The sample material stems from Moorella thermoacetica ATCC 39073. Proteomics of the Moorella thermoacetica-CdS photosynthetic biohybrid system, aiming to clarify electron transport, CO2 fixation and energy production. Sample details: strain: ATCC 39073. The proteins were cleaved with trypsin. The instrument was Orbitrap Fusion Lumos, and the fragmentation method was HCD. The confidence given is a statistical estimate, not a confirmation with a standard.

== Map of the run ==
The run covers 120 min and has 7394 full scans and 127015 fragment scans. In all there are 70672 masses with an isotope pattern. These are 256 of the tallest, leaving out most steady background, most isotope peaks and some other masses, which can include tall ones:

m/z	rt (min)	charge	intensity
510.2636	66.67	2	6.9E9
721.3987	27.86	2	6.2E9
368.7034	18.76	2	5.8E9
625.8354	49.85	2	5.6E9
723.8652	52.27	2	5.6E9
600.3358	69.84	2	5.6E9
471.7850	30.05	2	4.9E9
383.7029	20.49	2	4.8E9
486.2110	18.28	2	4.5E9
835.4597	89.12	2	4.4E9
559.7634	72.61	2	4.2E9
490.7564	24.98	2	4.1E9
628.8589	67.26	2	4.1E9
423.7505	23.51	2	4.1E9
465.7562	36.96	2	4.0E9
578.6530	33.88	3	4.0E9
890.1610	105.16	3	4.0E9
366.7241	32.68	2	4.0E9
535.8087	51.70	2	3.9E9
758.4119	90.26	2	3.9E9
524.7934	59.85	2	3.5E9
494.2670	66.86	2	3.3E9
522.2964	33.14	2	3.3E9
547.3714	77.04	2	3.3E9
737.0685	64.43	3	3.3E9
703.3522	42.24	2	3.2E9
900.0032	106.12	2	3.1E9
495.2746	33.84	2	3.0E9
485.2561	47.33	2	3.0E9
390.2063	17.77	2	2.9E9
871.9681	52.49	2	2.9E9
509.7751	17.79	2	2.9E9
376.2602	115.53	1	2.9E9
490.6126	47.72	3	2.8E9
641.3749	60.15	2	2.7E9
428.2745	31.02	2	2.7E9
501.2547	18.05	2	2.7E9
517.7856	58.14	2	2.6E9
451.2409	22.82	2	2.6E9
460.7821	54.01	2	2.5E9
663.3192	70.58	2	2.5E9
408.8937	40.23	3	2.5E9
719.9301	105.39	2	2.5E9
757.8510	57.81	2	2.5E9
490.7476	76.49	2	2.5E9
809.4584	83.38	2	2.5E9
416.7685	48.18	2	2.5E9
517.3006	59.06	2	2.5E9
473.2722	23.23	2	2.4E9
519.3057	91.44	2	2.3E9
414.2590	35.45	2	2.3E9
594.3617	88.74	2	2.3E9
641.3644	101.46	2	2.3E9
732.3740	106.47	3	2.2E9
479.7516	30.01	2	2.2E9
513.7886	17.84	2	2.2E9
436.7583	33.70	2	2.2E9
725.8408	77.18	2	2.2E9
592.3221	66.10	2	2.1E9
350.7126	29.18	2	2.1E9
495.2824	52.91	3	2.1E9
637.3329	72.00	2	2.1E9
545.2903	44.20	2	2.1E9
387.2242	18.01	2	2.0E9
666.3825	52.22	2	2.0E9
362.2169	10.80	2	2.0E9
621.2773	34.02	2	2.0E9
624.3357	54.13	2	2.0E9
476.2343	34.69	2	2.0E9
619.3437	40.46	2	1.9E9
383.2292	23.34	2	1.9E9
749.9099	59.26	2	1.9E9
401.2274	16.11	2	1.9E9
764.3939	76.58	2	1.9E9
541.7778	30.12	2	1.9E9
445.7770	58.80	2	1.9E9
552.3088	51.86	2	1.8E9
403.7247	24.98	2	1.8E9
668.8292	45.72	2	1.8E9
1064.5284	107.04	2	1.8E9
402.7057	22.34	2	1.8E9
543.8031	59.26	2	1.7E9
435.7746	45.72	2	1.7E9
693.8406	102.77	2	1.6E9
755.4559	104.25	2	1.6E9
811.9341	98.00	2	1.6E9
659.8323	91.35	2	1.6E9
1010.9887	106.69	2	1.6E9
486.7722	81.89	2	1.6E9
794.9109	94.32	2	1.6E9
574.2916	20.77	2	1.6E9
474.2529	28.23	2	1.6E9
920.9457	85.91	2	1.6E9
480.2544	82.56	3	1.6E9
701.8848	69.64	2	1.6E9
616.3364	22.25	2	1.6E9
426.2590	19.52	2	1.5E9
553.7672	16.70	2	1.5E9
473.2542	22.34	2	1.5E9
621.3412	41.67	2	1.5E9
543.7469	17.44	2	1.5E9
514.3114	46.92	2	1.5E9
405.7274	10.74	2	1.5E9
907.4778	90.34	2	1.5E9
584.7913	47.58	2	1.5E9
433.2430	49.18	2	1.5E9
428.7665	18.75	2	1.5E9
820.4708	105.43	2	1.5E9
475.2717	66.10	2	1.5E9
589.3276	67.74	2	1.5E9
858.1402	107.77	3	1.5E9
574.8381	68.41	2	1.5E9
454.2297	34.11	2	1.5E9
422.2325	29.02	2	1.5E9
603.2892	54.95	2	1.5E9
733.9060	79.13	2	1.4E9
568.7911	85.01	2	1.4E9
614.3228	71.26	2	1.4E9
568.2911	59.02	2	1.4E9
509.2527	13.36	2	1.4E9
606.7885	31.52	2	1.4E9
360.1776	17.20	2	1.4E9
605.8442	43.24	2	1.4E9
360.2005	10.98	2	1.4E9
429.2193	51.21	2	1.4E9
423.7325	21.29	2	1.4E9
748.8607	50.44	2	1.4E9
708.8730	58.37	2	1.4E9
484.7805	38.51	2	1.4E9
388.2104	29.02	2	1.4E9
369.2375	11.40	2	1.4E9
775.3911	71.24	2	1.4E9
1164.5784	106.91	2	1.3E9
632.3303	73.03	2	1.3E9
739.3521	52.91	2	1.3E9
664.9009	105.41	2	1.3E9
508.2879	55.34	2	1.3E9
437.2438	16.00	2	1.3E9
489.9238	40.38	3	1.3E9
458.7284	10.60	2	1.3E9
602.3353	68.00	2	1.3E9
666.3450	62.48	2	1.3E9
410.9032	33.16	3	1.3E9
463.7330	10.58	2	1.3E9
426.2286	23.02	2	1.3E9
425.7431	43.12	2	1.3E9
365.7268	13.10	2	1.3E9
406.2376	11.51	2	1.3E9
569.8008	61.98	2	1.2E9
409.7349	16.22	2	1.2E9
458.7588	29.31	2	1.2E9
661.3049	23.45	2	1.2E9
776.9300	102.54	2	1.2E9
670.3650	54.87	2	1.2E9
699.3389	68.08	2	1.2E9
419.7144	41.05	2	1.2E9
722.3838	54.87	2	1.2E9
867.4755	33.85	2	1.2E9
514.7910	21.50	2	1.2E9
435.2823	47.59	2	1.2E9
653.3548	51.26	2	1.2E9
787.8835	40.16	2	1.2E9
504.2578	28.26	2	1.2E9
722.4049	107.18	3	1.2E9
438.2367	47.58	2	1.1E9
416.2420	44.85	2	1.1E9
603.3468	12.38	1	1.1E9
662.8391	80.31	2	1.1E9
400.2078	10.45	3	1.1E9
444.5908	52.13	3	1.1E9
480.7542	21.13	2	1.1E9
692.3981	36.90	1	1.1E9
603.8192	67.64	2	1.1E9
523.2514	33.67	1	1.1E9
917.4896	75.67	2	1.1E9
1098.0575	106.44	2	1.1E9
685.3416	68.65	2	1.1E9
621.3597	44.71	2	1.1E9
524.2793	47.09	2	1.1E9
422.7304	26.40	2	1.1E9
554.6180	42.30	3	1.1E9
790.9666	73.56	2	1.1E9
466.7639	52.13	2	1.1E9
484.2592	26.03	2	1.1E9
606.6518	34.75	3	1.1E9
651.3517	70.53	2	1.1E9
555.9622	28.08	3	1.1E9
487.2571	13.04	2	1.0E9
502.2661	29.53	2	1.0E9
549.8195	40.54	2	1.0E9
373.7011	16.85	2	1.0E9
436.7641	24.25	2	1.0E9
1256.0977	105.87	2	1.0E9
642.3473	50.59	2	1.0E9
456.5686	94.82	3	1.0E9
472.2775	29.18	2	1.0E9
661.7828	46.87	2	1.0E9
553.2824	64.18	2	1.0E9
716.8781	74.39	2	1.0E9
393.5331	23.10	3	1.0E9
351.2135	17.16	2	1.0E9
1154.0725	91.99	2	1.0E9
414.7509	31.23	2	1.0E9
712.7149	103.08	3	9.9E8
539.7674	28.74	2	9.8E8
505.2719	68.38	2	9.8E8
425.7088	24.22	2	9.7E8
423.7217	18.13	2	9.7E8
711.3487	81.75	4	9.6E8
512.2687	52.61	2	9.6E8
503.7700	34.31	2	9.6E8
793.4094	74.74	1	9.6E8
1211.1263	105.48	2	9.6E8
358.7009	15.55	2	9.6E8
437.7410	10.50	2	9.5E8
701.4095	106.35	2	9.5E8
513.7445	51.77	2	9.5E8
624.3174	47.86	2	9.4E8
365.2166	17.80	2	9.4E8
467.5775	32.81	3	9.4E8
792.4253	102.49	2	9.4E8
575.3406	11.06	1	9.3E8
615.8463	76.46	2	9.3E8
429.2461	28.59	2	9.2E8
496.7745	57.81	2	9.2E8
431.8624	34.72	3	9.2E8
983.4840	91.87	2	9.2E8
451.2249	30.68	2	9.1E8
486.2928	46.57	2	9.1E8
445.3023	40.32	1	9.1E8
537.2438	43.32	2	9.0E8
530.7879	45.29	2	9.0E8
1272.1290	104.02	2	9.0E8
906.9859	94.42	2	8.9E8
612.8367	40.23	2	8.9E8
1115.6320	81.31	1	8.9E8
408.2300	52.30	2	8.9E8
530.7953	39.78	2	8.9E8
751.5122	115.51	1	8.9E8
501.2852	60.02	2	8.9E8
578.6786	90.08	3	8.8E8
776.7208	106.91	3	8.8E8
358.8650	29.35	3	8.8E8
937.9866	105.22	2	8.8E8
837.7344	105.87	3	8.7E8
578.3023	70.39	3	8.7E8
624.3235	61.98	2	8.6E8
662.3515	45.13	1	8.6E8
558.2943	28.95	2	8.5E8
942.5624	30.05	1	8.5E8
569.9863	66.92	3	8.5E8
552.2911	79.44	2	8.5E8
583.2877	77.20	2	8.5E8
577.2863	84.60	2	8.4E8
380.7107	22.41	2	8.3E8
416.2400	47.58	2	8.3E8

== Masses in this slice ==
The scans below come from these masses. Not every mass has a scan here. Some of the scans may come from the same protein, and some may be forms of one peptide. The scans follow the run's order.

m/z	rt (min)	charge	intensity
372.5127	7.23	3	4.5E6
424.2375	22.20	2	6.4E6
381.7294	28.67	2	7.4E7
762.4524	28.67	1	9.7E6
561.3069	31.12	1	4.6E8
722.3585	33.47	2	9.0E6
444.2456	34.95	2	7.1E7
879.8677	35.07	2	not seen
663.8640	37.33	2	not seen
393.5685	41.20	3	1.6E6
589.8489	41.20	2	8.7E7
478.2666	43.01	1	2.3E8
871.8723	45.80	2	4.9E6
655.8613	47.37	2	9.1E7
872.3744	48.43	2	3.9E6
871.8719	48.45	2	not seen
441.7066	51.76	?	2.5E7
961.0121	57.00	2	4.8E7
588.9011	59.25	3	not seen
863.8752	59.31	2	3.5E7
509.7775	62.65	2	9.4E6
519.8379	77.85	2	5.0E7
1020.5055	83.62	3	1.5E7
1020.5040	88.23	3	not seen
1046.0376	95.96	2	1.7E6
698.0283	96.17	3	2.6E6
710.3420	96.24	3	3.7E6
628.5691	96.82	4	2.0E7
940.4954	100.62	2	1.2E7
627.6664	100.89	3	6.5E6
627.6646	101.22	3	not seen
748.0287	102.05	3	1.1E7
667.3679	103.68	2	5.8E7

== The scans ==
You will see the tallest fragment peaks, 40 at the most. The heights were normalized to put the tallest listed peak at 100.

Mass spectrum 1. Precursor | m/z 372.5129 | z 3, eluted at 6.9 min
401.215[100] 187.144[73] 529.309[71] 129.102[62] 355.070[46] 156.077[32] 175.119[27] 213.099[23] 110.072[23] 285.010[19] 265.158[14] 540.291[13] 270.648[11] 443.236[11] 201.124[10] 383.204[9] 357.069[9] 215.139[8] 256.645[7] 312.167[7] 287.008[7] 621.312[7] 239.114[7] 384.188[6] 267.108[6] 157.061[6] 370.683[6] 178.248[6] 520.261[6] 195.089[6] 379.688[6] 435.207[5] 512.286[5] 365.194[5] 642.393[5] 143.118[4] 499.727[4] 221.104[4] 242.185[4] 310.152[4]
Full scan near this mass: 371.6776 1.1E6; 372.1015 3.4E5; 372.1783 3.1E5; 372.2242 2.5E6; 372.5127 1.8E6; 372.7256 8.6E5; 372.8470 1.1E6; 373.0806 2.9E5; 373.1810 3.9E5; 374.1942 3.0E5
Leading candidate: VEEHTHAVGH - very strong
Fragment ions: 156.077 [y1 +H] | 213.099 [y2 +G] | 312.167 [y3 +V] | 383.204 [y4 +A] | 520.261 [y5 +H] | 621.312 [y6 +T] | 379.688 [y7++ +H] | 195.089 [y2-H2O] | 365.194 [y4-H2O] | 370.683 [y7-H2O++] | 435.207 [y8-H2O++] | 499.727 [y9-H2O++] | 201.124 [a2] | 310.152 [int THA] | 110.072 [immonium H]

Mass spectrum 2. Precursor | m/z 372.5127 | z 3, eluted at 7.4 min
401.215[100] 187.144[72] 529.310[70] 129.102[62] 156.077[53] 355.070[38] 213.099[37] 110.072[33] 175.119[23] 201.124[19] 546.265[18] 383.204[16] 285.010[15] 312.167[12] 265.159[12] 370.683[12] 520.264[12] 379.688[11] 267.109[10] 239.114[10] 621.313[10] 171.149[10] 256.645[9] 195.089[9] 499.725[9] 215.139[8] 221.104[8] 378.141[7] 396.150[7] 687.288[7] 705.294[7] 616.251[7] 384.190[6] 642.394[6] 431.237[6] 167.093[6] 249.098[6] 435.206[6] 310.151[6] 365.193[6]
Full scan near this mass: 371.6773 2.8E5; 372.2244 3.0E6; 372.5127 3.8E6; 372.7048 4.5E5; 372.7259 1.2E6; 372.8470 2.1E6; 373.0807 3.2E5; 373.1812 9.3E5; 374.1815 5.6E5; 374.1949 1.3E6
Same precursor as scan 1 and at about the same time. Shared peaks include scan 1's y1, y2, y3, y4, y5, y6 and y7++.
Leading candidate: VEEHTHAVGH - very strong
Fragment ions: 156.077 [y1 +H] | 213.099 [y2 +G] | 312.167 [y3 +V] | 383.204 [y4 +A] | 520.264 [y5 +H] | 621.313 [y6 +T] | 379.688 [y7++ +H] | 195.089 [y2-H2O] | 365.193 [y4-H2O] | 370.683 [y7-H2O++] | 435.206 [y8-H2O++] | 499.725 [y9-H2O++] | 201.124 [a2] | 310.151 [int THA] | 378.141 [int EEH-H2O] | 396.150 [int EEH] | 110.072 [immonium H]

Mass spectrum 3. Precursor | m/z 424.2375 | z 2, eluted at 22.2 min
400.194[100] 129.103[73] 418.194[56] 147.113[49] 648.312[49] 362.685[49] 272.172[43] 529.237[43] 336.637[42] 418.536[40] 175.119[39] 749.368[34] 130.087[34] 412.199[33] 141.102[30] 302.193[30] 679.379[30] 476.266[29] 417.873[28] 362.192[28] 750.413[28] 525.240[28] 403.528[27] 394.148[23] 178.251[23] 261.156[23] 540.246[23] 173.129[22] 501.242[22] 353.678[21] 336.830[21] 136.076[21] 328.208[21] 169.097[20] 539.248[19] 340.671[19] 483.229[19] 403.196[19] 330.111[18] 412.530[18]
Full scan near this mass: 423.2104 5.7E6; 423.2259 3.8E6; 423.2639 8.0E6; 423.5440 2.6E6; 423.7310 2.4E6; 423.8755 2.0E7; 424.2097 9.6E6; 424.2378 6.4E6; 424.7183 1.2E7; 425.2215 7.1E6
Leading candidate: PAFGTGAVK - weak
Fragment ions: 147.113 [y1 +K] | 679.379 [y7] | 750.413 [y8 +A] | 169.097 [b2 +PA] | 129.103 [y1-H2O] | 130.087 [y1-NH3] | 141.102 [a2]

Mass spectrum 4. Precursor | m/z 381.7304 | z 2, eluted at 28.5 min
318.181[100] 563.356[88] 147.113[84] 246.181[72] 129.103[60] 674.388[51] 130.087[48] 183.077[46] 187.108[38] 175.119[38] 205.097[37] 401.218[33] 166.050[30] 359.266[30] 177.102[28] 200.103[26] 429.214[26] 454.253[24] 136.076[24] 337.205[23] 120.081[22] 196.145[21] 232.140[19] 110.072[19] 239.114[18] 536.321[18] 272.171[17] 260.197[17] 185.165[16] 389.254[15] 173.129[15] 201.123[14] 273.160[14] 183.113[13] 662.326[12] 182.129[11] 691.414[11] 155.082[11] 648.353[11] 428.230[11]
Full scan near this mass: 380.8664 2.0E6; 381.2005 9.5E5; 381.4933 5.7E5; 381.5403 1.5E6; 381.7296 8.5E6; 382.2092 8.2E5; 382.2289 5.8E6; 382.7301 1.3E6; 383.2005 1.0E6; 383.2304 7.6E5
Leading candidate: AQGFLVK - very strong
Fragment ions: 147.113 [y1 +K] | 246.181 [y2 +V] | 359.266 [y3 +L] | 563.356 [y5 +GF] | 691.414 [y6 +Q] | 200.103 [b2 +AQ] | 129.103 [y1-H2O] | 130.087 [y1-NH3] | 674.388 [y6-NH3] | 183.077 [b2-NH3] | 239.114 [b3-H2O] | 177.102 [int GF-CO] | 205.097 [int GF] | 318.181 [int GFL] | 120.081 [immonium F]

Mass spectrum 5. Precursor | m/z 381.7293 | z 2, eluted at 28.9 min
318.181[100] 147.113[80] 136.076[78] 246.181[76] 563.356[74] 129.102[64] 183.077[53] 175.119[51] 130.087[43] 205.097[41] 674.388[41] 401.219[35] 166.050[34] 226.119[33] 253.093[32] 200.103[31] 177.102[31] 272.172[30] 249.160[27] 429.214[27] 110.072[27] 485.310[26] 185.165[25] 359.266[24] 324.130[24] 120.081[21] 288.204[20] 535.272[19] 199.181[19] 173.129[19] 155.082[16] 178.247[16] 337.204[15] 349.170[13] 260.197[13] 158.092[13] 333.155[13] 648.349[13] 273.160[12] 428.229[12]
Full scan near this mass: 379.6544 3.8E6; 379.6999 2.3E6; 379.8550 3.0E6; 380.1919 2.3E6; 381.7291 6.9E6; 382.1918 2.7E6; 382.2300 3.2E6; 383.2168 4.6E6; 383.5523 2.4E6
The same precursor as scan 4 and at about the same time. Shared peaks include that scan's b2, y1, y2, y3 and y5.
Leading candidate: AQGFLVK - very strong
Fragment ions: 147.113 [y1 +K] | 246.181 [y2 +V] | 359.266 [y3 +L] | 563.356 [y5 +GF] | 200.103 [b2 +AQ] | 129.102 [y1-H2O] | 130.087 [y1-NH3] | 674.388 [y6-NH3] | 183.077 [b2-NH3] | 318.181 [int GFL] | 333.155 [int QGF] | 120.081 [immonium F]

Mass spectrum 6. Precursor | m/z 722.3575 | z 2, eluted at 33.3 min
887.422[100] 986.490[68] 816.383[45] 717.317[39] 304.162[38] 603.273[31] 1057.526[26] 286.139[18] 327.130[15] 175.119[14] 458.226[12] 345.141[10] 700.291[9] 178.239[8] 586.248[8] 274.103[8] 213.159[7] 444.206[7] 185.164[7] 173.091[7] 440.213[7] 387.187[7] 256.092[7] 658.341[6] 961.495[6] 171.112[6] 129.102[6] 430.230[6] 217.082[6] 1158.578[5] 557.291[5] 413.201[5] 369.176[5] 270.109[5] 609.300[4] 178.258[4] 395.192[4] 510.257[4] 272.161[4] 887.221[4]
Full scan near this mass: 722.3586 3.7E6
Leading candidate: LGDTAVAVNPSDER - very strong
Fragment ions: 175.119 [y1 +R] | 304.162 [y2 +E] | 603.273 [y5 +PSD] | 717.317 [y6 +N] | 816.383 [y7 +V] | 887.422 [y8 +A] | 986.490 [y9 +V] | 1057.526 [y10 +A] | 1158.578 [y11 +T] | 171.112 [b2 +LG] | 286.139 [b3 +D] | 387.187 [b4 +T] | 458.226 [b5 +A] | 557.291 [b6 +V] | 586.248 [y5-NH3] | 700.291 [y6-NH3] | 369.176 [b4-H2O] | 440.213 [b5-H2O] | 430.230 [a5] | 173.091 [int TA] | 217.082 [int DT] | 256.092 [int GDT-H2O] | 272.161 [int TAV] | 274.103 [int GDT] | 345.141 [int GDTA]

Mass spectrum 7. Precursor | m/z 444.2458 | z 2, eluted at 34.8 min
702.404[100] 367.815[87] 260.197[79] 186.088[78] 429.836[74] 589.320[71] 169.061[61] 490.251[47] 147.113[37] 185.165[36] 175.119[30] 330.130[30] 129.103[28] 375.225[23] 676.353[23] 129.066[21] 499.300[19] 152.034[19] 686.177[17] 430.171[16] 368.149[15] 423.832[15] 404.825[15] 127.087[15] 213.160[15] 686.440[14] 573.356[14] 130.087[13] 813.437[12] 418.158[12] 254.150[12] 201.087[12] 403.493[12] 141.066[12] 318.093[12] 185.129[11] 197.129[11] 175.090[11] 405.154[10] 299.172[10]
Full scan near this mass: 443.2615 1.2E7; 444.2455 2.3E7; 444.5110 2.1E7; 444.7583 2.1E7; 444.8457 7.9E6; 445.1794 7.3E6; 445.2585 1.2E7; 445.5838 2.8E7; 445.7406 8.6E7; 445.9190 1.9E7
Leading candidate: GQLVDDLK - very strong
Fragment ions: 147.113 [y1 +K] | 260.197 [y2 +L] | 375.225 [y3 +D] | 490.251 [y4 +D] | 589.320 [y5 +V] | 702.404 [y6 +L] | 186.088 [b2 +GQ] | 299.172 [b3 +L] | 129.103 [y1-H2O] | 130.087 [y1-NH3] | 813.437 [y7-NH3] | 169.061 [b2-NH3] | 185.165 [int LV-CO] | 213.160 [int LV] | 330.130 [int VDD]

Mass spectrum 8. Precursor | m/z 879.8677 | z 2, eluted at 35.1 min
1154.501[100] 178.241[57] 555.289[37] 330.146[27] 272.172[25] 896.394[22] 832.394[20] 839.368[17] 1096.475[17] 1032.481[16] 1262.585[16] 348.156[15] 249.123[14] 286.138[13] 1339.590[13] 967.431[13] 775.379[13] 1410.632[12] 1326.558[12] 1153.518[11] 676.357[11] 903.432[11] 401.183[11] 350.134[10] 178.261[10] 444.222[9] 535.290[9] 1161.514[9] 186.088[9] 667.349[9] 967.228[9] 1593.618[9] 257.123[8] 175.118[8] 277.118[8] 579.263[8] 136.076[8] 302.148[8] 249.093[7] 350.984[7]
Leading candidate: DAVM[Oxidation]TEEAGPYAGM[Oxidation]ER - very strong
Fragment ions: 175.118 [y1 +R] | 579.263 [y5] | 839.368 [y7 +PY] | 896.394 [y8 +G] | 967.431 [y9 +A] | 1096.475 [y10 +E] | 1326.558 [y12 +TE] | 286.138 [b3 +DAV] | 444.222 [y4-CH4SO] | 832.394 [y8-CH4SO] | 903.432 [y9-CH4SO] | 1161.514 [y11-CH4SO] | 136.076 [immonium Y]

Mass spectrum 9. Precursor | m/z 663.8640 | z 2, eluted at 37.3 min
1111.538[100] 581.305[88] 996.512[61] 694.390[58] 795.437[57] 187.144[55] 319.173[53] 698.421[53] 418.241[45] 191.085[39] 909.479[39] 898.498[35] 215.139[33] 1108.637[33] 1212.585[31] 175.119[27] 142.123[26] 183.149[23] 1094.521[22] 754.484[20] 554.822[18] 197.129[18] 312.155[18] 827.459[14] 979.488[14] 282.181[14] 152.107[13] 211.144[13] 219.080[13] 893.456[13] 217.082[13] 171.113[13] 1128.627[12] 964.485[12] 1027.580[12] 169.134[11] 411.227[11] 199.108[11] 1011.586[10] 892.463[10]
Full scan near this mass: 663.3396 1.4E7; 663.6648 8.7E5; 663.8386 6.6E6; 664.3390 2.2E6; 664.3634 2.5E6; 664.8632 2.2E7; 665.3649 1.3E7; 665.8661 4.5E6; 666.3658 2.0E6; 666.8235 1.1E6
Leading candidate: M[Oxidation]APLAEPAIQAAK - strong
Fragment ions: 698.421 [y7] | 827.459 [y8 +E] | 898.498 [y9 +A] | 1011.586 [y10 +L] | 1108.637 [y11 +P] | 554.822 [y11++] | 219.080 [b2 +M[Oxidation]A] | 892.463 [b9-H2O] | 191.085 [a2]

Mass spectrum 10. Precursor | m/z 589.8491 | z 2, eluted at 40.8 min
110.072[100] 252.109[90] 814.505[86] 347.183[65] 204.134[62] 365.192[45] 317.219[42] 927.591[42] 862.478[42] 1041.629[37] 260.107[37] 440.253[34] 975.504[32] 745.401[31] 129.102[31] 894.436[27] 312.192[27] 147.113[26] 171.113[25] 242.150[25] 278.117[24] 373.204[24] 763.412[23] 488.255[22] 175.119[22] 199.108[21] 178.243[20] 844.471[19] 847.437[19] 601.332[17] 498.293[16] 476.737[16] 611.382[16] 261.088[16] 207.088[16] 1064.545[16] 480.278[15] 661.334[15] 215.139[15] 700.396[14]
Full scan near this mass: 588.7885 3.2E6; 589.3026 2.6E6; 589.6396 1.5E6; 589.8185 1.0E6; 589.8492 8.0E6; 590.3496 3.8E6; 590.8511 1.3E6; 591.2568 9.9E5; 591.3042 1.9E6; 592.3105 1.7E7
Leading candidate: HNLPSITVIGK - very strong
Fragment ions: 147.113 [y1 +K] | 204.134 [y2 +G] | 317.219 [y3 +I] | 814.505 [y8] | 927.591 [y9 +L] | 1041.629 [y10 +N] | 252.109 [b2 +HN] | 365.192 [b3 +L] | 763.412 [b7] | 862.478 [b8 +V] | 129.102 [y1-H2O] | 347.183 [b3-H2O] | 745.401 [b7-H2O] | 373.204 [b7-H2O++] | 844.471 [b8-H2O] | 171.113 [int IG] | 215.139 [int IT] | 498.293 [int PSITV] | 110.072 [immonium H]

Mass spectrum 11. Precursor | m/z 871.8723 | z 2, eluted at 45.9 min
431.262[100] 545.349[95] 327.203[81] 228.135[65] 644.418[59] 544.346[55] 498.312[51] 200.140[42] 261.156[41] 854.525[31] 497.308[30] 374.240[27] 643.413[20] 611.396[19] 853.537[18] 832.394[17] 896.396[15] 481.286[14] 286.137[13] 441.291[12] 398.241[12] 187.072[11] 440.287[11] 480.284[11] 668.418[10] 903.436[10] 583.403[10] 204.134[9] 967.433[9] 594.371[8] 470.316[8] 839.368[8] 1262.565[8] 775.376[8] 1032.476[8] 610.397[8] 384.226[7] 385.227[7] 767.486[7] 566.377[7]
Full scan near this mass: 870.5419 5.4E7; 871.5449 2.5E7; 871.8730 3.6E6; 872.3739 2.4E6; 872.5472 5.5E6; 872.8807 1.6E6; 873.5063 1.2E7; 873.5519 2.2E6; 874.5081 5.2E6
Compared with scan 8, the neutral mass is about 15.99 Da lighter. Shared peaks include scan 8's b3, y7, y8 and y9.
Leading candidate: DAVMTEEAGPYAGM[Oxidation]ER - strong
Fragment ions: 839.368 [y7] | 896.396 [y8 +G] | 967.433 [y9 +A] | 187.072 [b2 +DA] | 286.137 [b3 +V] | 775.376 [y7-CH4SO] | 832.394 [y8-CH4SO] | 903.436 [y9-CH4SO] | 1032.476 [y10-CH4SO] | 1262.565 [y12-CH4SO]

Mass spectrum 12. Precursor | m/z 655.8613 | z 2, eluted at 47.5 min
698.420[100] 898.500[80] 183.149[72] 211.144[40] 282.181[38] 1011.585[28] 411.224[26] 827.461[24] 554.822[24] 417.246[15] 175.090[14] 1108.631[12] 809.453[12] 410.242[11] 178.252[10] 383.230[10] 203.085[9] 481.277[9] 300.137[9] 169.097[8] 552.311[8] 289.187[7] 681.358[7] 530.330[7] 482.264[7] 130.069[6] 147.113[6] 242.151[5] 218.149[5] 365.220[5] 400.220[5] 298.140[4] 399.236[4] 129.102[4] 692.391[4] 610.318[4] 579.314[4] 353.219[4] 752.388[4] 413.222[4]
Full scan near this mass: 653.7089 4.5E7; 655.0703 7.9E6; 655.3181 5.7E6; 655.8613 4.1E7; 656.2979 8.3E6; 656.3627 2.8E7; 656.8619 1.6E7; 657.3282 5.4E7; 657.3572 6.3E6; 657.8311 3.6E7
Compared with scan 9, the neutral mass is about 16.01 Da lighter. Shared peaks include scan 9's y7, y8, y9, y10, y11 and y11++.
Leading candidate: MAPLAEPAIQAAK - very strong
Fragment ions: 147.113 [y1 +K] | 218.149 [y2 +A] | 289.187 [y3 +A] | 417.246 [y4 +Q] | 530.330 [y5 +I] | 698.420 [y7 +PA] | 827.461 [y8 +E] | 898.500 [y9 +A] | 1011.585 [y10 +L] | 1108.631 [y11 +P] | 554.822 [y11++] | 203.085 [b2 +MA] | 300.137 [b3 +P] | 413.222 [b4 +L] | 129.102 [y1-H2O] | 399.236 [y4-H2O] | 400.220 [y4-NH3] | 809.453 [y8-H2O] | 175.090 [a2] | 169.097 [int AP] | 183.149 [int PL-CO] | 211.144 [int PL] | 242.151 [int IQ] | 282.181 [int APL] | 298.140 [int AEP] | 353.219 [int APLA] | 410.242 [int PAIQ] | 411.224 [int PLAE] | 481.277 [int PAIQA] | 552.311 [int PAIQAA] | 579.314 [int PLAEPA]

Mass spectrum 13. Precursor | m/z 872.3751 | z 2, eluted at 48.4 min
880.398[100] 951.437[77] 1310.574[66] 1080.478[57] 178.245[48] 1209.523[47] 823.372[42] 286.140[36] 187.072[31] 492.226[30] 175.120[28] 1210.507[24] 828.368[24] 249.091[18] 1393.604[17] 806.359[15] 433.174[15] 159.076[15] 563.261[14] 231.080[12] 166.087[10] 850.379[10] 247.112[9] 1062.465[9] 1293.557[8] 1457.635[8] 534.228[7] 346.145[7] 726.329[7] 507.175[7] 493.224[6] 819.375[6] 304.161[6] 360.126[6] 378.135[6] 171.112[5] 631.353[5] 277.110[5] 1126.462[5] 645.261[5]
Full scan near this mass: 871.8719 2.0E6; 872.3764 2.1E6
Leading candidate: DAVM[Oxidation]TEEAGPYAGMER picked at isotope +1 - very strong
Fragment ions: 175.120 [y1 +R] | 304.161 [y2 +E] | 492.226 [y4 +GM] | 563.261 [y5 +A] | 726.329 [y6 +Y] | 823.372 [y7 +P] | 880.398 [y8 +G] | 951.437 [y9 +A] | 1080.478 [y10 +E] | 1209.523 [y11 +E] | 1310.574 [y12 +T] | 187.072 [b2 +DA] | 286.140 [b3 +V] | 433.174 [b4 +M[Oxidation]] | 534.228 [b5 +T] | 806.359 [y7-NH3] | 1062.465 [y10-H2O] | 1293.557 [y12-NH3] | 1393.604 [y13-CH4SO] | 645.261 [b6-H2O] | 159.076 [a2] | 171.112 [int AV] | 231.080 [int M[Oxidation]T-H2O] | 247.112 [int VM[Oxidation]] | 249.091 [int M[Oxidation]T] | 378.135 [int M[Oxidation]TE] | 507.175 [int M[Oxidation]TEE]

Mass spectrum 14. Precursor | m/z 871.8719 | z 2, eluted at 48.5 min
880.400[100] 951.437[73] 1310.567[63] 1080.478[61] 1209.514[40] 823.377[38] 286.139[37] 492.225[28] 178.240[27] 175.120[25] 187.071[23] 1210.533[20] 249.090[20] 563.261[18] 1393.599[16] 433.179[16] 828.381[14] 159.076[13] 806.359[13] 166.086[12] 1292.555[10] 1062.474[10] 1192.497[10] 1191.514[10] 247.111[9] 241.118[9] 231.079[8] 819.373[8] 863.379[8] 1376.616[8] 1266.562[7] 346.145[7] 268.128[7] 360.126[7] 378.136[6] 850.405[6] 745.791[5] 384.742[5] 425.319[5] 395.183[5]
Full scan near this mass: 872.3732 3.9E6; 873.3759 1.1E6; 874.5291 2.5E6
Against scan 8, this peptide measures about 15.99 Da lighter. Recurring here: scan 8's b3 and y1. Shifted by that mass: that scan's y5 to 563.261, y7 to 823.377, y8 to 880.400, y9 to 951.437, y10 to 1080.478.
Leading candidate: DAVM[Oxidation]TEEAGPYAGMER - very strong
Fragment ions: 175.120 [y1 +R] | 492.225 [y4 +GME] | 563.261 [y5 +A] | 823.377 [y7 +PY] | 880.400 [y8 +G] | 951.437 [y9 +A] | 1080.478 [y10 +E] | 1209.514 [y11 +E] | 1310.567 [y12 +T] | 187.071 [b2 +DA] | 286.139 [b3 +V] | 433.179 [b4 +M[Oxidation]] | 806.359 [y7-NH3] | 863.379 [y8-NH3] | 1062.474 [y10-H2O] | 1191.514 [y11-H2O] | 1192.497 [y11-NH3] | 1292.555 [y12-H2O] | 1393.599 [y13-CH4SO] | 268.128 [b3-H2O] | 159.076 [a2] | 231.079 [int M[Oxidation]T-H2O] | 247.111 [int VM[Oxidation]] | 249.090 [int M[Oxidation]T] | 360.126 [int M[Oxidation]TE-H2O] | 378.136 [int M[Oxidation]TE]

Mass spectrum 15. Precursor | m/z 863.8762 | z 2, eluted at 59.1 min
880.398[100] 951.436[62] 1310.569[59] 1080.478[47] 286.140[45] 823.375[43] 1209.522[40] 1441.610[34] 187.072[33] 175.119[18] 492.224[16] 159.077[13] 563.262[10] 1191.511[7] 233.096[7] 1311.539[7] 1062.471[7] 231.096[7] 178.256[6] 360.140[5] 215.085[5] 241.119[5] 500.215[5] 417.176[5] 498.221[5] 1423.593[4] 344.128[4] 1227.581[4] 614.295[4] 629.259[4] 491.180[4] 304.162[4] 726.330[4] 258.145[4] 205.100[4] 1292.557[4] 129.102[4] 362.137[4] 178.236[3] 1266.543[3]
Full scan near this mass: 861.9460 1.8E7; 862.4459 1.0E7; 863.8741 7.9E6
Relative to scan 14, the neutral mass is about 15.99 Da lighter. Shared peaks include that scan's y4, y5, y7, y8, y9, y10, y11 and y12. Shifted by that mass: that scan's b4 to 417.176.
Leading candidate: DAVMTEEAGPYAGMER - very strong
Fragment ions: 175.119 [y1 +R] | 304.162 [y2 +E] | 492.224 [y4 +GM] | 563.262 [y5 +A] | 726.330 [y6 +Y] | 823.375 [y7 +P] | 880.398 [y8 +G] | 951.436 [y9 +A] | 1080.478 [y10 +E] | 1209.522 [y11 +E] | 1310.569 [y12 +T] | 1441.610 [y13 +M] | 187.072 [b2 +DA] | 286.140 [b3 +V] | 417.176 [b4 +M] | 1292.557 [b13] | 1423.593 [b14 +M] | 1062.471 [y10-H2O] | 1191.511 [y11-H2O] | 500.215 [b5-H2O] | 629.259 [b6-H2O] | 159.077 [a2] | 258.145 [a3] | 205.100 [int MT-CO] | 215.085 [int MT-H2O] | 231.096 [int TE] | 233.096 [int MT] | 344.128 [int MTE-H2O] | 360.140 [int TEE] | 362.137 [int MTE] | 491.180 [int MTEE]

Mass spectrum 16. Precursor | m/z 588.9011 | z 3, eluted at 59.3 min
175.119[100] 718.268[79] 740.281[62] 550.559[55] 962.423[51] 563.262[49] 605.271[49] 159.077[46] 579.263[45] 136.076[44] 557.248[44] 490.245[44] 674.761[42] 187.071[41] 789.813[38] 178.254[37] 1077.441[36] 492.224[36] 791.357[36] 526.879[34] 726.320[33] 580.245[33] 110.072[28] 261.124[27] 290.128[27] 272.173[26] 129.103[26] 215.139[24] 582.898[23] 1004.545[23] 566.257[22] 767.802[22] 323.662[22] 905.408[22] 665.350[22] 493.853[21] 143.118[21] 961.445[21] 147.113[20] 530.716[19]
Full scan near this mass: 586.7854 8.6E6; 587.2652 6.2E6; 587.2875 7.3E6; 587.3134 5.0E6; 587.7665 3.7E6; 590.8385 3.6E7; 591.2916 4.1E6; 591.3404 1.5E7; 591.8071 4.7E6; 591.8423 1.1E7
Leading candidate: DAVMTEEAGPYAGMER and a calcium ion in place of two protons (+37.947 Da), position not fixed by the fragments - weak
Fragment ions: 175.119 [y1 +R] | 492.224 [y4 +GME] | 563.262 [y5 +A] | 726.320 [y6 +Y] | 674.761 [y12++] | 740.281 [y13++ +M] | 789.813 [y14++ +V] | 526.879 [y14+++] | 550.559 [y15+++ +A] | 187.071 [b2 +DA] | 159.077 [a2] | 582.898 [parent-H2O+++] | 136.076 [immonium Y]

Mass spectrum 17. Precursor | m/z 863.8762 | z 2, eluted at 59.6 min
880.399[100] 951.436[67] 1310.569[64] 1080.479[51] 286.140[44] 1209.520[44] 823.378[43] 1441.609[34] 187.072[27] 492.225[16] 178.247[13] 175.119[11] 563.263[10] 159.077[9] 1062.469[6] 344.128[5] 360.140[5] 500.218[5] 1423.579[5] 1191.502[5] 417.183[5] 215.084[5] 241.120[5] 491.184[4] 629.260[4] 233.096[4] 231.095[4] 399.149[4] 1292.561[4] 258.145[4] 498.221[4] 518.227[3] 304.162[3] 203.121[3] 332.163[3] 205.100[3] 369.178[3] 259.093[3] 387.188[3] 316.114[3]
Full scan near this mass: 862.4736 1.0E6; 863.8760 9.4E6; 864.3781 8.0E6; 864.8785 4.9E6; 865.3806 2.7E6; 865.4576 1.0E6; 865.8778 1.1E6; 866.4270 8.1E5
The same precursor as scan 15. Shared peaks include that scan's y5, y7, y8, y9, y10, y11, y12 and y13.
Leading candidate: DAVMTEEAGPYAGMER - very strong
Fragment ions: 175.119 [y1 +R] | 304.162 [y2 +E] | 492.225 [y4 +GM] | 563.263 [y5 +A] | 823.378 [y7 +PY] | 880.399 [y8 +G] | 951.436 [y9 +A] | 1080.479 [y10 +E] | 1209.520 [y11 +E] | 1310.569 [y12 +T] | 1441.609 [y13 +M] | 187.072 [b2 +DA] | 286.140 [b3 +V] | 417.183 [b4 +M] | 518.227 [b5 +T] | 1423.579 [b14] | 1062.469 [y10-H2O] | 1191.502 [y11-H2O] | 500.218 [b5-H2O] | 629.260 [b6-H2O] | 159.077 [a2] | 258.145 [a3] | 205.100 [int MT-CO] | 215.084 [int MT-H2O] | 233.096 [int MT] | 259.093 [int EE] | 332.163 [int VMT] | 360.140 [int TEE] | 491.184 [int MTEE]

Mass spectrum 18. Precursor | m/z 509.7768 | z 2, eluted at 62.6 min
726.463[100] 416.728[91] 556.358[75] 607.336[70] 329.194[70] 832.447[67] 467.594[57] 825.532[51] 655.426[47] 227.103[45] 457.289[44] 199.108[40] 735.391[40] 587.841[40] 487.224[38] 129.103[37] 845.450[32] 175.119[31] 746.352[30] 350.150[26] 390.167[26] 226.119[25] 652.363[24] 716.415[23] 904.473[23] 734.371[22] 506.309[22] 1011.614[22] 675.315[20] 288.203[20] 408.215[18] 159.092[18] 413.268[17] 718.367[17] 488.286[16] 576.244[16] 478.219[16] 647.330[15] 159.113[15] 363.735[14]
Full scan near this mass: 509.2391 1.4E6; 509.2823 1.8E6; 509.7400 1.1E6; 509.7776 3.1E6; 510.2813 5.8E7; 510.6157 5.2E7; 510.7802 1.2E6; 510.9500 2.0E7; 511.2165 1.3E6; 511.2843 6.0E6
Leading candidate: VSPQWFVR - very strong
Fragment ions: 175.119 [y1 +R] | 607.336 [y4 +WFV] | 735.391 [y5 +Q] | 832.447 [y6 +P] | 416.728 [y6++] | 718.367 [y5-NH3] | 408.215 [y6-NH3++] | 159.113 [a2] | 159.092 [immonium W]

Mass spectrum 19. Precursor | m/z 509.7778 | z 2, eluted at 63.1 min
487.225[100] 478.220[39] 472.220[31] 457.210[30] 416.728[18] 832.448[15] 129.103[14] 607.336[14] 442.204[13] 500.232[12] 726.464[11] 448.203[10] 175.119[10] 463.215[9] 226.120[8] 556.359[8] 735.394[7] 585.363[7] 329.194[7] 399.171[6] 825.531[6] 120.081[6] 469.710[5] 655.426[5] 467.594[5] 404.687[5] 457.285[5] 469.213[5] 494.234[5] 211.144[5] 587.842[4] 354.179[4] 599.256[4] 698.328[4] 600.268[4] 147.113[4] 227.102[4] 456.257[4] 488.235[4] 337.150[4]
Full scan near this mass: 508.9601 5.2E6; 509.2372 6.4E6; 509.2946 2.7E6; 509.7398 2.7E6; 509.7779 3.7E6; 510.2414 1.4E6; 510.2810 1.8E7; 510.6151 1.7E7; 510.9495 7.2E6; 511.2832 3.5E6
Same precursor as scan 18. Shared peaks include scan 18's y1, y4, y5, y6 and y6++.
Leading candidate: VSPQWFVR - very strong
Fragment ions: 175.119 [y1 +R] | 607.336 [y4 +WFV] | 735.394 [y5 +Q] | 832.448 [y6 +P] | 416.728 [y6++] | 120.081 [immonium F]

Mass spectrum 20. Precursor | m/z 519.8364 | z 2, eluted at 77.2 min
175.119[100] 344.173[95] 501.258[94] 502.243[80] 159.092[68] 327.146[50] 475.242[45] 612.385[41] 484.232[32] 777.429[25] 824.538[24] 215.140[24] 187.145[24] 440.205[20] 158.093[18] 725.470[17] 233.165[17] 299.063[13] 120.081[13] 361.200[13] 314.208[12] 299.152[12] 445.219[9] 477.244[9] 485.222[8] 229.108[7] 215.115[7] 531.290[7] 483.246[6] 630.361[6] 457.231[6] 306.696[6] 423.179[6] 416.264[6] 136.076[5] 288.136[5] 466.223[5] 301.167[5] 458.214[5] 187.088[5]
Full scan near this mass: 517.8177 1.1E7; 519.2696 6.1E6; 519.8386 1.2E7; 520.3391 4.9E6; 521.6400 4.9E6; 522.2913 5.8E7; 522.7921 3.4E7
Leading candidate: TLVLPLINR - very strong
Fragment ions: 175.119 [y1 +R] | 612.385 [y5] | 306.696 [y5++] | 725.470 [y6 +L] | 824.538 [y7 +V] | 215.140 [b2 +TL] | 314.208 [b3 +V] | 158.093 [y1-NH3] | 187.145 [a2]

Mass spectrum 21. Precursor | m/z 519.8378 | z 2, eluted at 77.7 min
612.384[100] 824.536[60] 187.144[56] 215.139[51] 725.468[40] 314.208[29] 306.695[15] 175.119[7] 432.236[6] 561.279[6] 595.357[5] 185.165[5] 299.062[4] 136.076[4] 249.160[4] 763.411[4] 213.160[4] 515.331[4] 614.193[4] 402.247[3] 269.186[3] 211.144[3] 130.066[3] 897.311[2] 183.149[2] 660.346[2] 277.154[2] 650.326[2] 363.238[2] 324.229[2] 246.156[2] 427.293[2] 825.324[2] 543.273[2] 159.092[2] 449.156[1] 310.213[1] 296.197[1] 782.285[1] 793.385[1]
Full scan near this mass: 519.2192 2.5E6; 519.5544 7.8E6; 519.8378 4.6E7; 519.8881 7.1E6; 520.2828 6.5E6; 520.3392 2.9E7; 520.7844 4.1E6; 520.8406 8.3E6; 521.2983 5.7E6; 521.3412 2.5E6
The same precursor as scan 20. Shared peaks include that scan's b2, b3, y1, y5, y5++, y6 and y7.
Leading candidate: TLVLPLINR - very strong
Fragment ions: 175.119 [y1 +R] | 402.247 [y3 +IN] | 515.331 [y4 +L] | 612.384 [y5 +P] | 306.695 [y5++] | 725.468 [y6 +L] | 363.238 [y6++] | 824.536 [y7 +V] | 215.139 [b2 +TL] | 314.208 [b3 +V] | 427.293 [b4 +L] | 595.357 [y5-NH3] | 296.197 [b3-H2O] | 187.144 [a2] | 183.149 [int LP-CO] | 185.165 [int LV-CO] | 211.144 [int LP] | 213.160 [int LV] | 310.213 [int VLP] | 324.229 [int LPL]

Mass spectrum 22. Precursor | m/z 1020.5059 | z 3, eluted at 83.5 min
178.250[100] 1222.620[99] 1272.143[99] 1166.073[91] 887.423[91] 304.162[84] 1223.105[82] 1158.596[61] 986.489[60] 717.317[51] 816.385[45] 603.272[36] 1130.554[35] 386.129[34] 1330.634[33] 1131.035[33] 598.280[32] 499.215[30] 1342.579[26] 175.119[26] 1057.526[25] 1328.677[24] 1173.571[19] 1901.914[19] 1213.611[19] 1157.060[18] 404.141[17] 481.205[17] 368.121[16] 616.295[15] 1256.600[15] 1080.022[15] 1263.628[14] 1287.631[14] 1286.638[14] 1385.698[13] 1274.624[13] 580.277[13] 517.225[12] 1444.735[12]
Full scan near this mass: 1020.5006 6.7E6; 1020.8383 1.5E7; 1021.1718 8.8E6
Against scan 6, this peptide measures about 1615.80 Da heavier. Shared peaks include scan 6's y1, y2, y5, y6, y7, y8, y9 and y10. Moved by the same mass: scan 6's b3 to 1901.914 (b19 here).
Leading candidate: DGSGSIVIATTRPETMLGDTAVAVNPSDER - very strong
Fragment ions: 175.119 [y1 +R] | 304.162 [y2 +E] | 603.272 [y5 +PSD] | 717.317 [y6 +N] | 816.385 [y7 +V] | 887.423 [y8 +A] | 986.489 [y9 +V] | 1057.526 [y10 +A] | 1330.634 [y13 +GDT] | 1080.022 [y20++] | 1130.554 [y21++ +T] | 1166.073 [y22++ +A] | 1222.620 [y23++ +I] | 1272.143 [y24++ +V] | 1328.677 [y25++ +I] | 404.141 [b5] | 517.225 [b6 +I] | 616.295 [b7 +V] | 1901.914 [b19] | 1157.060 [y22-H2O++] | 1213.611 [y23-H2O++] | 1263.628 [y24-NH3++] | 386.129 [b5-H2O] | 499.215 [b6-H2O] | 598.280 [b7-H2O]

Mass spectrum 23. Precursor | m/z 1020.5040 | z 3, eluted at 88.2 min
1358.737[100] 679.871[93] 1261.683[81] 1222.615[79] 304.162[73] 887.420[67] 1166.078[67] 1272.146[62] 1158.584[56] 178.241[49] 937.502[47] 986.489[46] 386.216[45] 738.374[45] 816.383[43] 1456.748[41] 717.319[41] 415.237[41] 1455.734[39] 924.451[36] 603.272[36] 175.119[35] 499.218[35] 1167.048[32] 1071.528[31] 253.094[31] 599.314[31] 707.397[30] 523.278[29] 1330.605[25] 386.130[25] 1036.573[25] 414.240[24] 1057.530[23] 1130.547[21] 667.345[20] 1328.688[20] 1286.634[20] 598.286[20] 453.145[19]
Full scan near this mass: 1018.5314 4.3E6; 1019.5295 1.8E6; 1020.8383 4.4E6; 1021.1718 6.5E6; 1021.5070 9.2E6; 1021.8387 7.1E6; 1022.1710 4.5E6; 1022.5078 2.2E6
Same precursor as scan 22, but 5 min later. Recurring here: that scan's y9, y10, y13, y21++, y22++, y23++, y24++ and y25++.
Leading candidate: DGSGSIVIATTRPETMLGDTAVAVNPSDER - very strong
Fragment ions: 175.119 [y1 +R] | 304.162 [y2 +E] | 603.272 [y5 +PSD] | 717.319 [y6 +N] | 816.383 [y7 +V] | 887.420 [y8 +A] | 986.489 [y9 +V] | 1057.530 [y10 +A] | 1158.584 [y11 +T] | 1330.605 [y13 +GD] | 1130.547 [y21++] | 1166.078 [y22++ +A] | 1222.615 [y23++ +I] | 1272.146 [y24++ +V] | 1328.688 [y25++ +I] | 1071.528 [y20-NH3++] | 386.130 [b5-H2O] | 499.218 [b6-H2O] | 598.286 [b7-H2O]
Likely also present: HDLTTVAWFSQESSNPPQVMVALHPNR (3+), giving 253.094 [b2] | 386.216 [y3] | 523.278 [y4] | 667.345 [b6] | 707.397 [y6] | 937.502 [y8] | 1036.573 [y9] | 1261.683 [y11] | 1358.737 [y12]

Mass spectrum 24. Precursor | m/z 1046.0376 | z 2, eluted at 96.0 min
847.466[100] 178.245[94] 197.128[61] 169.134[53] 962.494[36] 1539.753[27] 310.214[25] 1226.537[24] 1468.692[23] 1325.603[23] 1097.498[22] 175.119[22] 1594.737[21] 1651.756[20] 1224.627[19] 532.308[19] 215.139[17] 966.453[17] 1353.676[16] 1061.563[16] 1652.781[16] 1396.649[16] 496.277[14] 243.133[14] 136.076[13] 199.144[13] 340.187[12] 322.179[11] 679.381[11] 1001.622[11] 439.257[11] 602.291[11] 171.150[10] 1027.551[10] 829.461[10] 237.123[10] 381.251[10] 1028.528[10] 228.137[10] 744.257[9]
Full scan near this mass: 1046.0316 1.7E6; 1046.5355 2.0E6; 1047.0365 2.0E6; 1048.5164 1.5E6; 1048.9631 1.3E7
Leading candidate: EIPVIADEYVDPAFGTGAVK - very strong
Fragment ions: 532.308 [y6] | 679.381 [y7 +F] | 847.466 [y9 +PA] | 962.494 [y10 +D] | 1061.563 [y11 +V] | 1224.627 [y12 +Y] | 1353.676 [y13 +E] | 1468.692 [y14 +D] | 1539.753 [y15 +A] | 243.133 [b2 +EI] | 340.187 [b3 +P] | 439.257 [b4 +V] | 829.461 [y9-H2O] | 322.179 [b3-H2O] | 215.139 [a2] | 169.134 [int PV-CO] | 197.128 [int PV] | 310.214 [int IPV] | 381.251 [int PVIA] | 496.277 [int PVIAD] | 136.076 [immonium Y]
Likely also present: VVLGAGPTAVEMGDETELFR (2+), giving 175.119 [y1] | 199.144 [b2] | 966.453 [y8] | 1097.498 [y9] | 1226.537 [y10] | 1325.603 [y11] | 1396.649 [y12] | 1594.737 [y14] | 1651.756 [y15]

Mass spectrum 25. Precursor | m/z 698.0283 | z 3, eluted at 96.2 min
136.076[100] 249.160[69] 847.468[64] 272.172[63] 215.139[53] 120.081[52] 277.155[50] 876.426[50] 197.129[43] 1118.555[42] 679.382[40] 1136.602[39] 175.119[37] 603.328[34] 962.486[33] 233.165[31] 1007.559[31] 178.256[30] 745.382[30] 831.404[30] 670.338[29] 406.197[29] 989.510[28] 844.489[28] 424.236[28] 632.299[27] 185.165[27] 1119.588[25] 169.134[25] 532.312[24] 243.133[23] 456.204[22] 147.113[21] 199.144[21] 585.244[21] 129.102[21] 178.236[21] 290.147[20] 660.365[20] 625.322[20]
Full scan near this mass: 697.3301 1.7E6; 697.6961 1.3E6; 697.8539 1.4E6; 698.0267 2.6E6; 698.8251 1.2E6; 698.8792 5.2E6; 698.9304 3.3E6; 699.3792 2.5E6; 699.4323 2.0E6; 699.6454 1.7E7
Leading candidate: EIPVIADEYVDPAFGTGAVK picked at isotope +1 - strong
Fragment ions: 147.113 [y1 +K] | 532.312 [y6] | 679.382 [y7 +F] | 847.468 [y9 +PA] | 424.236 [y9++] | 962.486 [y10 +D] | 243.133 [b2 +EI] | 129.102 [y1-H2O] | 215.139 [a2] | 625.322 [int PVIADE] | 120.081 [immonium F] | 136.076 [immonium Y]

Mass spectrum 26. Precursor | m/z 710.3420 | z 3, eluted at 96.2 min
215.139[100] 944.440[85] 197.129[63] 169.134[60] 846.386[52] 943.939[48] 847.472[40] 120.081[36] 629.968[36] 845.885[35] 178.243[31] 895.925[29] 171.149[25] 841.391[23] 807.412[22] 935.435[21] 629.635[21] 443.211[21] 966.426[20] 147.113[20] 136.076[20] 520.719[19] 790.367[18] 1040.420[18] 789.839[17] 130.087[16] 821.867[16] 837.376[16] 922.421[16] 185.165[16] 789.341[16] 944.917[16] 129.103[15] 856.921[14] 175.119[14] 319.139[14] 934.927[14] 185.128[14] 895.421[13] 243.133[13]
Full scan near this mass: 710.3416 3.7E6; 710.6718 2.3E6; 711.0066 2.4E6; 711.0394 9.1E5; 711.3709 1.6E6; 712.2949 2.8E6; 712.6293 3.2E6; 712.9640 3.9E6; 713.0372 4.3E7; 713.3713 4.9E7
Leading candidate: EIPVIADEYVDPAFGTGAVK and a calcium ion in place of two protons (+37.947 Da), position not fixed by the fragments - weak
Fragment ions: 147.113 [y1 +K] | 847.472 [y9] | 789.341 [y15++] | 845.885 [y16++ +I] | 895.421 [y17++ +V] | 943.939 [y18++ +P] | 629.635 [y18+++] | 243.133 [b2 +EI] | 129.103 [y1-H2O] | 130.087 [y1-NH3] | 837.376 [y16-NH3++] | 934.927 [y18-H2O++] | 935.435 [y18-NH3++] | 215.139 [a2] | 120.081 [immonium F] | 136.076 [immonium Y] | 629.968 [y18+++ isotope] | 789.839 [y15++ isotope] | 846.386 [y16++ isotope] | 944.440 [y18++ isotope]

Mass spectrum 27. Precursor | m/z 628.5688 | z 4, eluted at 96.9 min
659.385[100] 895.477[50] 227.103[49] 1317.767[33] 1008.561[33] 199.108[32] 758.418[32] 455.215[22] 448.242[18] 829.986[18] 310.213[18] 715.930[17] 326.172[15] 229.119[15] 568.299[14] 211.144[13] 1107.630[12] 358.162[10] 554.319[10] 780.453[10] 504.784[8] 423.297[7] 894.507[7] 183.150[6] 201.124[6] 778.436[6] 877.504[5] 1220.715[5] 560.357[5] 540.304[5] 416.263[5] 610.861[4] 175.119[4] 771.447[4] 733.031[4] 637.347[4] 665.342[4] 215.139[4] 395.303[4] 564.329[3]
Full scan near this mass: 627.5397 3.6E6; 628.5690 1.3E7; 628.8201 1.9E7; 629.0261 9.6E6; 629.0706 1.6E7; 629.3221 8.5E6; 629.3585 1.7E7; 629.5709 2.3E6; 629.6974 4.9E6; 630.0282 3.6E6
Leading candidate: TTISDIEVEHIEEAGHLWYIR - weak
Fragment ions: 175.119 [y1 +R] | 637.347 [y4 +WYI] | 665.342 [y16+++]

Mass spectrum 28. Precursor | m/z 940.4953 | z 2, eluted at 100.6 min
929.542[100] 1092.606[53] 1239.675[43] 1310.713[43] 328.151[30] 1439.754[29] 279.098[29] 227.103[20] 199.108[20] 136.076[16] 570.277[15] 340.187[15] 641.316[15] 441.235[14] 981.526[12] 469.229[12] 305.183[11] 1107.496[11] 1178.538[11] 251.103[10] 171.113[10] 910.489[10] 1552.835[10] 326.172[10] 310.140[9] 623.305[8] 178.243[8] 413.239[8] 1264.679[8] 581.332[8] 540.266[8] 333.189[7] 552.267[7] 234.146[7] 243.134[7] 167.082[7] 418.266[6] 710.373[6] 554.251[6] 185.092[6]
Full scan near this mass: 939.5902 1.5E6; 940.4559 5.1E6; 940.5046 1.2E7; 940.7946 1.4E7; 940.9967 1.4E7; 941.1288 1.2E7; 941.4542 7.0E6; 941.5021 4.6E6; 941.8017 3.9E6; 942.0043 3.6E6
Leading candidate: TPELEAFYPTSVLVTGR - very strong
Fragment ions: 333.189 [y3 +TGR] | 929.542 [y9] | 1092.606 [y10 +Y] | 1239.675 [y11 +F] | 1310.713 [y12 +A] | 1439.754 [y13 +E] | 1552.835 [y14 +L] | 199.108 [b2 +TP] | 328.151 [b3 +E] | 441.235 [b4 +L] | 570.277 [b5 +E] | 641.316 [b6 +A] | 310.140 [b3-H2O] | 552.267 [b5-H2O] | 623.305 [b6-H2O] | 171.113 [a2] | 413.239 [a4] | 227.103 [int PE] | 243.134 [int EL] | 340.187 [int PEL] | 469.229 [int PELE] | 540.266 [int PELEA] | 136.076 [immonium Y]
Likely also present: YDVPIDLHADETDAPSVASLEYIASK (3+), giving 234.146 [y2] | 279.098 [b2] | 305.183 [y3] | 418.266 [y4] | 581.332 [y5] | 710.373 [y6] | 910.489 [y8] | 981.526 [y9] | 1264.679 [y12]

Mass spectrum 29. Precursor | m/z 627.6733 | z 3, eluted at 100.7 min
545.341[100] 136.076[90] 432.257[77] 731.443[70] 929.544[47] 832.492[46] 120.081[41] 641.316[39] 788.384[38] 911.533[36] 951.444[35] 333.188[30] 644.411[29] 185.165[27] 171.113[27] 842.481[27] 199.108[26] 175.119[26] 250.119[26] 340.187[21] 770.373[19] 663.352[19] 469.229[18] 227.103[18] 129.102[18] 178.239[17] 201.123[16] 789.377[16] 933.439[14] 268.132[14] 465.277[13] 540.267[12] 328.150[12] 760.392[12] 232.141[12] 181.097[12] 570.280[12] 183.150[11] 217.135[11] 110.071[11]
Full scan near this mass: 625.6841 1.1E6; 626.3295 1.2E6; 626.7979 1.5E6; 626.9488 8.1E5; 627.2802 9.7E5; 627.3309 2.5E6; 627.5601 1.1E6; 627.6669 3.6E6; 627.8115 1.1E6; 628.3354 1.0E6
Leading candidate: TPELEAFYPTSVLVTGR picked at isotope +1 - strong
Fragment ions: 175.119 [y1 +R] | 232.141 [y2 +G] | 333.188 [y3 +T] | 432.257 [y4 +V] | 545.341 [y5 +L] | 644.411 [y6 +V] | 731.443 [y7 +S] | 832.492 [y8 +T] | 929.544 [y9 +P] | 465.277 [y9++] | 199.108 [b2 +TP] | 328.150 [b3 +E] | 570.280 [b5 +LE] | 641.316 [b6 +A] | 788.384 [b7 +F] | 951.444 [b8 +Y] | 911.533 [y9-H2O] | 181.097 [b2-H2O] | 770.373 [b7-H2O] | 933.439 [b8-H2O] | 171.113 [a2] | 760.392 [a7] | 201.123 [int VT] | 227.103 [int PE] | 340.187 [int PEL] | 469.229 [int PELE] | 540.267 [int PELEA] | 120.081 [immonium F] | 136.076 [immonium Y]

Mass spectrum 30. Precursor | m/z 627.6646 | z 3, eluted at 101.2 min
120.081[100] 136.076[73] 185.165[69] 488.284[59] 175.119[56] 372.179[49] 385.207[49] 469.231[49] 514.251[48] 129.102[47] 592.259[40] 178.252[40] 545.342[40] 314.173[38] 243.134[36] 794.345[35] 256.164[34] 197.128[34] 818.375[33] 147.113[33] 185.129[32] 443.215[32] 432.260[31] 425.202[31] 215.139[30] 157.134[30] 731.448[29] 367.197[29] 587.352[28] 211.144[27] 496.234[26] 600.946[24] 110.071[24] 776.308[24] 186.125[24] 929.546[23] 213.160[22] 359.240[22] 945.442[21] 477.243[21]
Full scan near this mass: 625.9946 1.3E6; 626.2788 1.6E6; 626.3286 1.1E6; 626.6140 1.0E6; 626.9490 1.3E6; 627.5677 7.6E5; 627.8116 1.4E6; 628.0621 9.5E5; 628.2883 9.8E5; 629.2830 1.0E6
Leading candidate: TPELEAFYPTSVLVTGR picked at isotope +1 - moderate
Fragment ions: 175.119 [y1 +R] | 432.260 [y4 +VTG] | 545.342 [y5 +L] | 731.448 [y7 +SV] | 929.546 [y9 +PT] | 314.173 [int LEA] | 372.179 [int ELE] | 385.207 [int PTSV] | 443.215 [int ELEA] | 469.231 [int PELE] | 120.081 [immonium F] | 136.076 [immonium Y]

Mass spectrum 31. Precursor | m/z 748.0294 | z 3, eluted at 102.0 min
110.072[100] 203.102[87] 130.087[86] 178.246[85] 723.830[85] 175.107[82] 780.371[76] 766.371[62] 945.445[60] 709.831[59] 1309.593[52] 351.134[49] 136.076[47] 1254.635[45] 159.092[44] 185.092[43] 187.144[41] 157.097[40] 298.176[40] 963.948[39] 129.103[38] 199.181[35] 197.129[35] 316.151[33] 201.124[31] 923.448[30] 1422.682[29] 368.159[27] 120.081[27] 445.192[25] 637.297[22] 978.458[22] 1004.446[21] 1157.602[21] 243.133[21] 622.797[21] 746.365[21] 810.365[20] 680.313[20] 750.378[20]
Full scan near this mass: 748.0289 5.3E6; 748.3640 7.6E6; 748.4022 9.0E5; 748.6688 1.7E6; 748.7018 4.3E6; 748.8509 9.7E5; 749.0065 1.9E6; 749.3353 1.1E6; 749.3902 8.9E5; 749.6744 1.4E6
Leading candidate: TTISDIEVEHIEEAGHLWY - strong
Fragment ions: 368.159 [y2 +WY] | 746.365 [y6] | 1004.446 [y8 +EE] | 963.948 [y16++] | 203.102 [b2 +TT] | 185.092 [b2-H2O] | 298.176 [b3-H2O] | 175.107 [a2] | 316.151 [int ISD] | 445.192 [int SDIE] | 110.072 [immonium H] | 136.076 [immonium Y] | 159.092 [immonium W]

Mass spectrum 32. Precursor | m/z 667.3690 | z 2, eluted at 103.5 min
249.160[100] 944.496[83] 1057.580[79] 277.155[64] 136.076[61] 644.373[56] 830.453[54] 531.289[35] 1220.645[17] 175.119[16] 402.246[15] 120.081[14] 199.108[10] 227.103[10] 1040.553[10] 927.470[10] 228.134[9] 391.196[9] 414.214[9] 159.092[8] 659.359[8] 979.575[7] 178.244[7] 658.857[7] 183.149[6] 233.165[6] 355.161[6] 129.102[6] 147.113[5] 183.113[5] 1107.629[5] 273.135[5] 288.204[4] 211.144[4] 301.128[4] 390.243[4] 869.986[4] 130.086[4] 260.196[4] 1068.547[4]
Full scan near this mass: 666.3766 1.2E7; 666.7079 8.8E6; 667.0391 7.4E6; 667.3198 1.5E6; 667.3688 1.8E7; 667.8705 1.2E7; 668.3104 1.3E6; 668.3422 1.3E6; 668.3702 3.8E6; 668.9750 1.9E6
Leading candidate: IYLNWLENIR - very strong
Fragment ions: 175.119 [y1 +R] | 288.204 [y2 +I] | 402.246 [y3 +N] | 531.289 [y4 +E] | 644.373 [y5 +L] | 830.453 [y6 +W] | 944.496 [y7 +N] | 1057.580 [y8 +L] | 1220.645 [y9 +Y] | 277.155 [b2 +IY] | 390.243 [b3 +L] | 927.470 [y7-NH3] | 1040.553 [y8-NH3] | 249.160 [a2] | 658.857 [parent-NH3++] | 228.134 [int LN] | 273.135 [int NW-CO] | 301.128 [int NW] | 391.196 [int YLN] | 414.214 [int LNW] | 136.076 [immonium Y] | 159.092 [immonium W] | 659.359 [parent-NH3++ isotope]

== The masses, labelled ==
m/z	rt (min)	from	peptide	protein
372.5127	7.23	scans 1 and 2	VEEHTHAVGH	valS
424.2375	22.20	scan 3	PAFGTGAVK (uncertain)	valS, if the peptide is right
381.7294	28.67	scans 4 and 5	AQGFLVK	valS
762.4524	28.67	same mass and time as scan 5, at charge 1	AQGFLVK	valS
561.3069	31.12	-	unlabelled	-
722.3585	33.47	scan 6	LGDTAVAVNPSDER	valS
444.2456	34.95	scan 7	GQLVDDLK	valS
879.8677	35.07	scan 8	DAVM[Oxidation]TEEAGPYAGM[Oxidation]ER	valS
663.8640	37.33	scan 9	M[Oxidation]APLAEPAIQAAK	valS
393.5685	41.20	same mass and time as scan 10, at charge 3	HNLPSITVIGK	valS
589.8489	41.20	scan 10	HNLPSITVIGK	valS
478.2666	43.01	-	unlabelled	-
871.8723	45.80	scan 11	DAVMTEEAGPYAGM[Oxidation]ER	valS
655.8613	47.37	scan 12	MAPLAEPAIQAAK	valS
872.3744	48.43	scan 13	DAVM[Oxidation]TEEAGPYAGMER picked at isotope +1	valS
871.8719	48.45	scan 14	DAVM[Oxidation]TEEAGPYAGMER	valS
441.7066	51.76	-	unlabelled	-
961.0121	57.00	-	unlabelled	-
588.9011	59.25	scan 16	DAVMTEEAGPYAGMER and a calcium ion in place of two protons (+37.947 Da), position not fixed by the fragments (only a guess)	valS, if the peptide is right
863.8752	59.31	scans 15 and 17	DAVMTEEAGPYAGMER	valS
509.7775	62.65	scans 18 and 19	VSPQWFVR	valS
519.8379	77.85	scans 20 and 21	TLVLPLINR	valS
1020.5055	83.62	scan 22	DGSGSIVIATTRPETMLGDTAVAVNPSDER	valS
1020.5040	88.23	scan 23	DGSGSIVIATTRPETMLGDTAVAVNPSDER	valS
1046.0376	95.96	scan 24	EIPVIADEYVDPAFGTGAVK	valS
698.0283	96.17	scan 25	EIPVIADEYVDPAFGTGAVK picked at isotope +1	valS
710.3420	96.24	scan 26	EIPVIADEYVDPAFGTGAVK, carrying a calcium ion in place of two protons (+37.947 Da) at an undetermined site (only a guess)	valS, if the peptide is right
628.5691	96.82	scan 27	TTISDIEVEHIEEAGHLWYIR (uncertain)	valS, if the peptide is right
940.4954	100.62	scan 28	TPELEAFYPTSVLVTGR	valS
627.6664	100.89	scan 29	TPELEAFYPTSVLVTGR picked at isotope +1	valS
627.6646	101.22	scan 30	TPELEAFYPTSVLVTGR picked at isotope +1 (uncertain)	valS, if the peptide is right
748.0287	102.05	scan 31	TTISDIEVEHIEEAGHLWY	valS
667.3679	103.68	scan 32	IYLNWLENIR	valS

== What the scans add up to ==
- Scans 1, 2, 4, 5, 6, 7, 8, 9, 10, 11, 12, 13, 14, 15, 17, 18, 19, 20, 21, 22, 23, 24, 25, 28, 29, 31 and 32: 14 peptides of Valine--tRNA ligase (valS, Q2RL27). These scans cover residues 184-202, 209-238, 246-274, 290-316, 321-345, 357-377, 391-400 and 470-486 of its 880 residues. Scans 3, 16, 26, 27 and 30 may belong here too.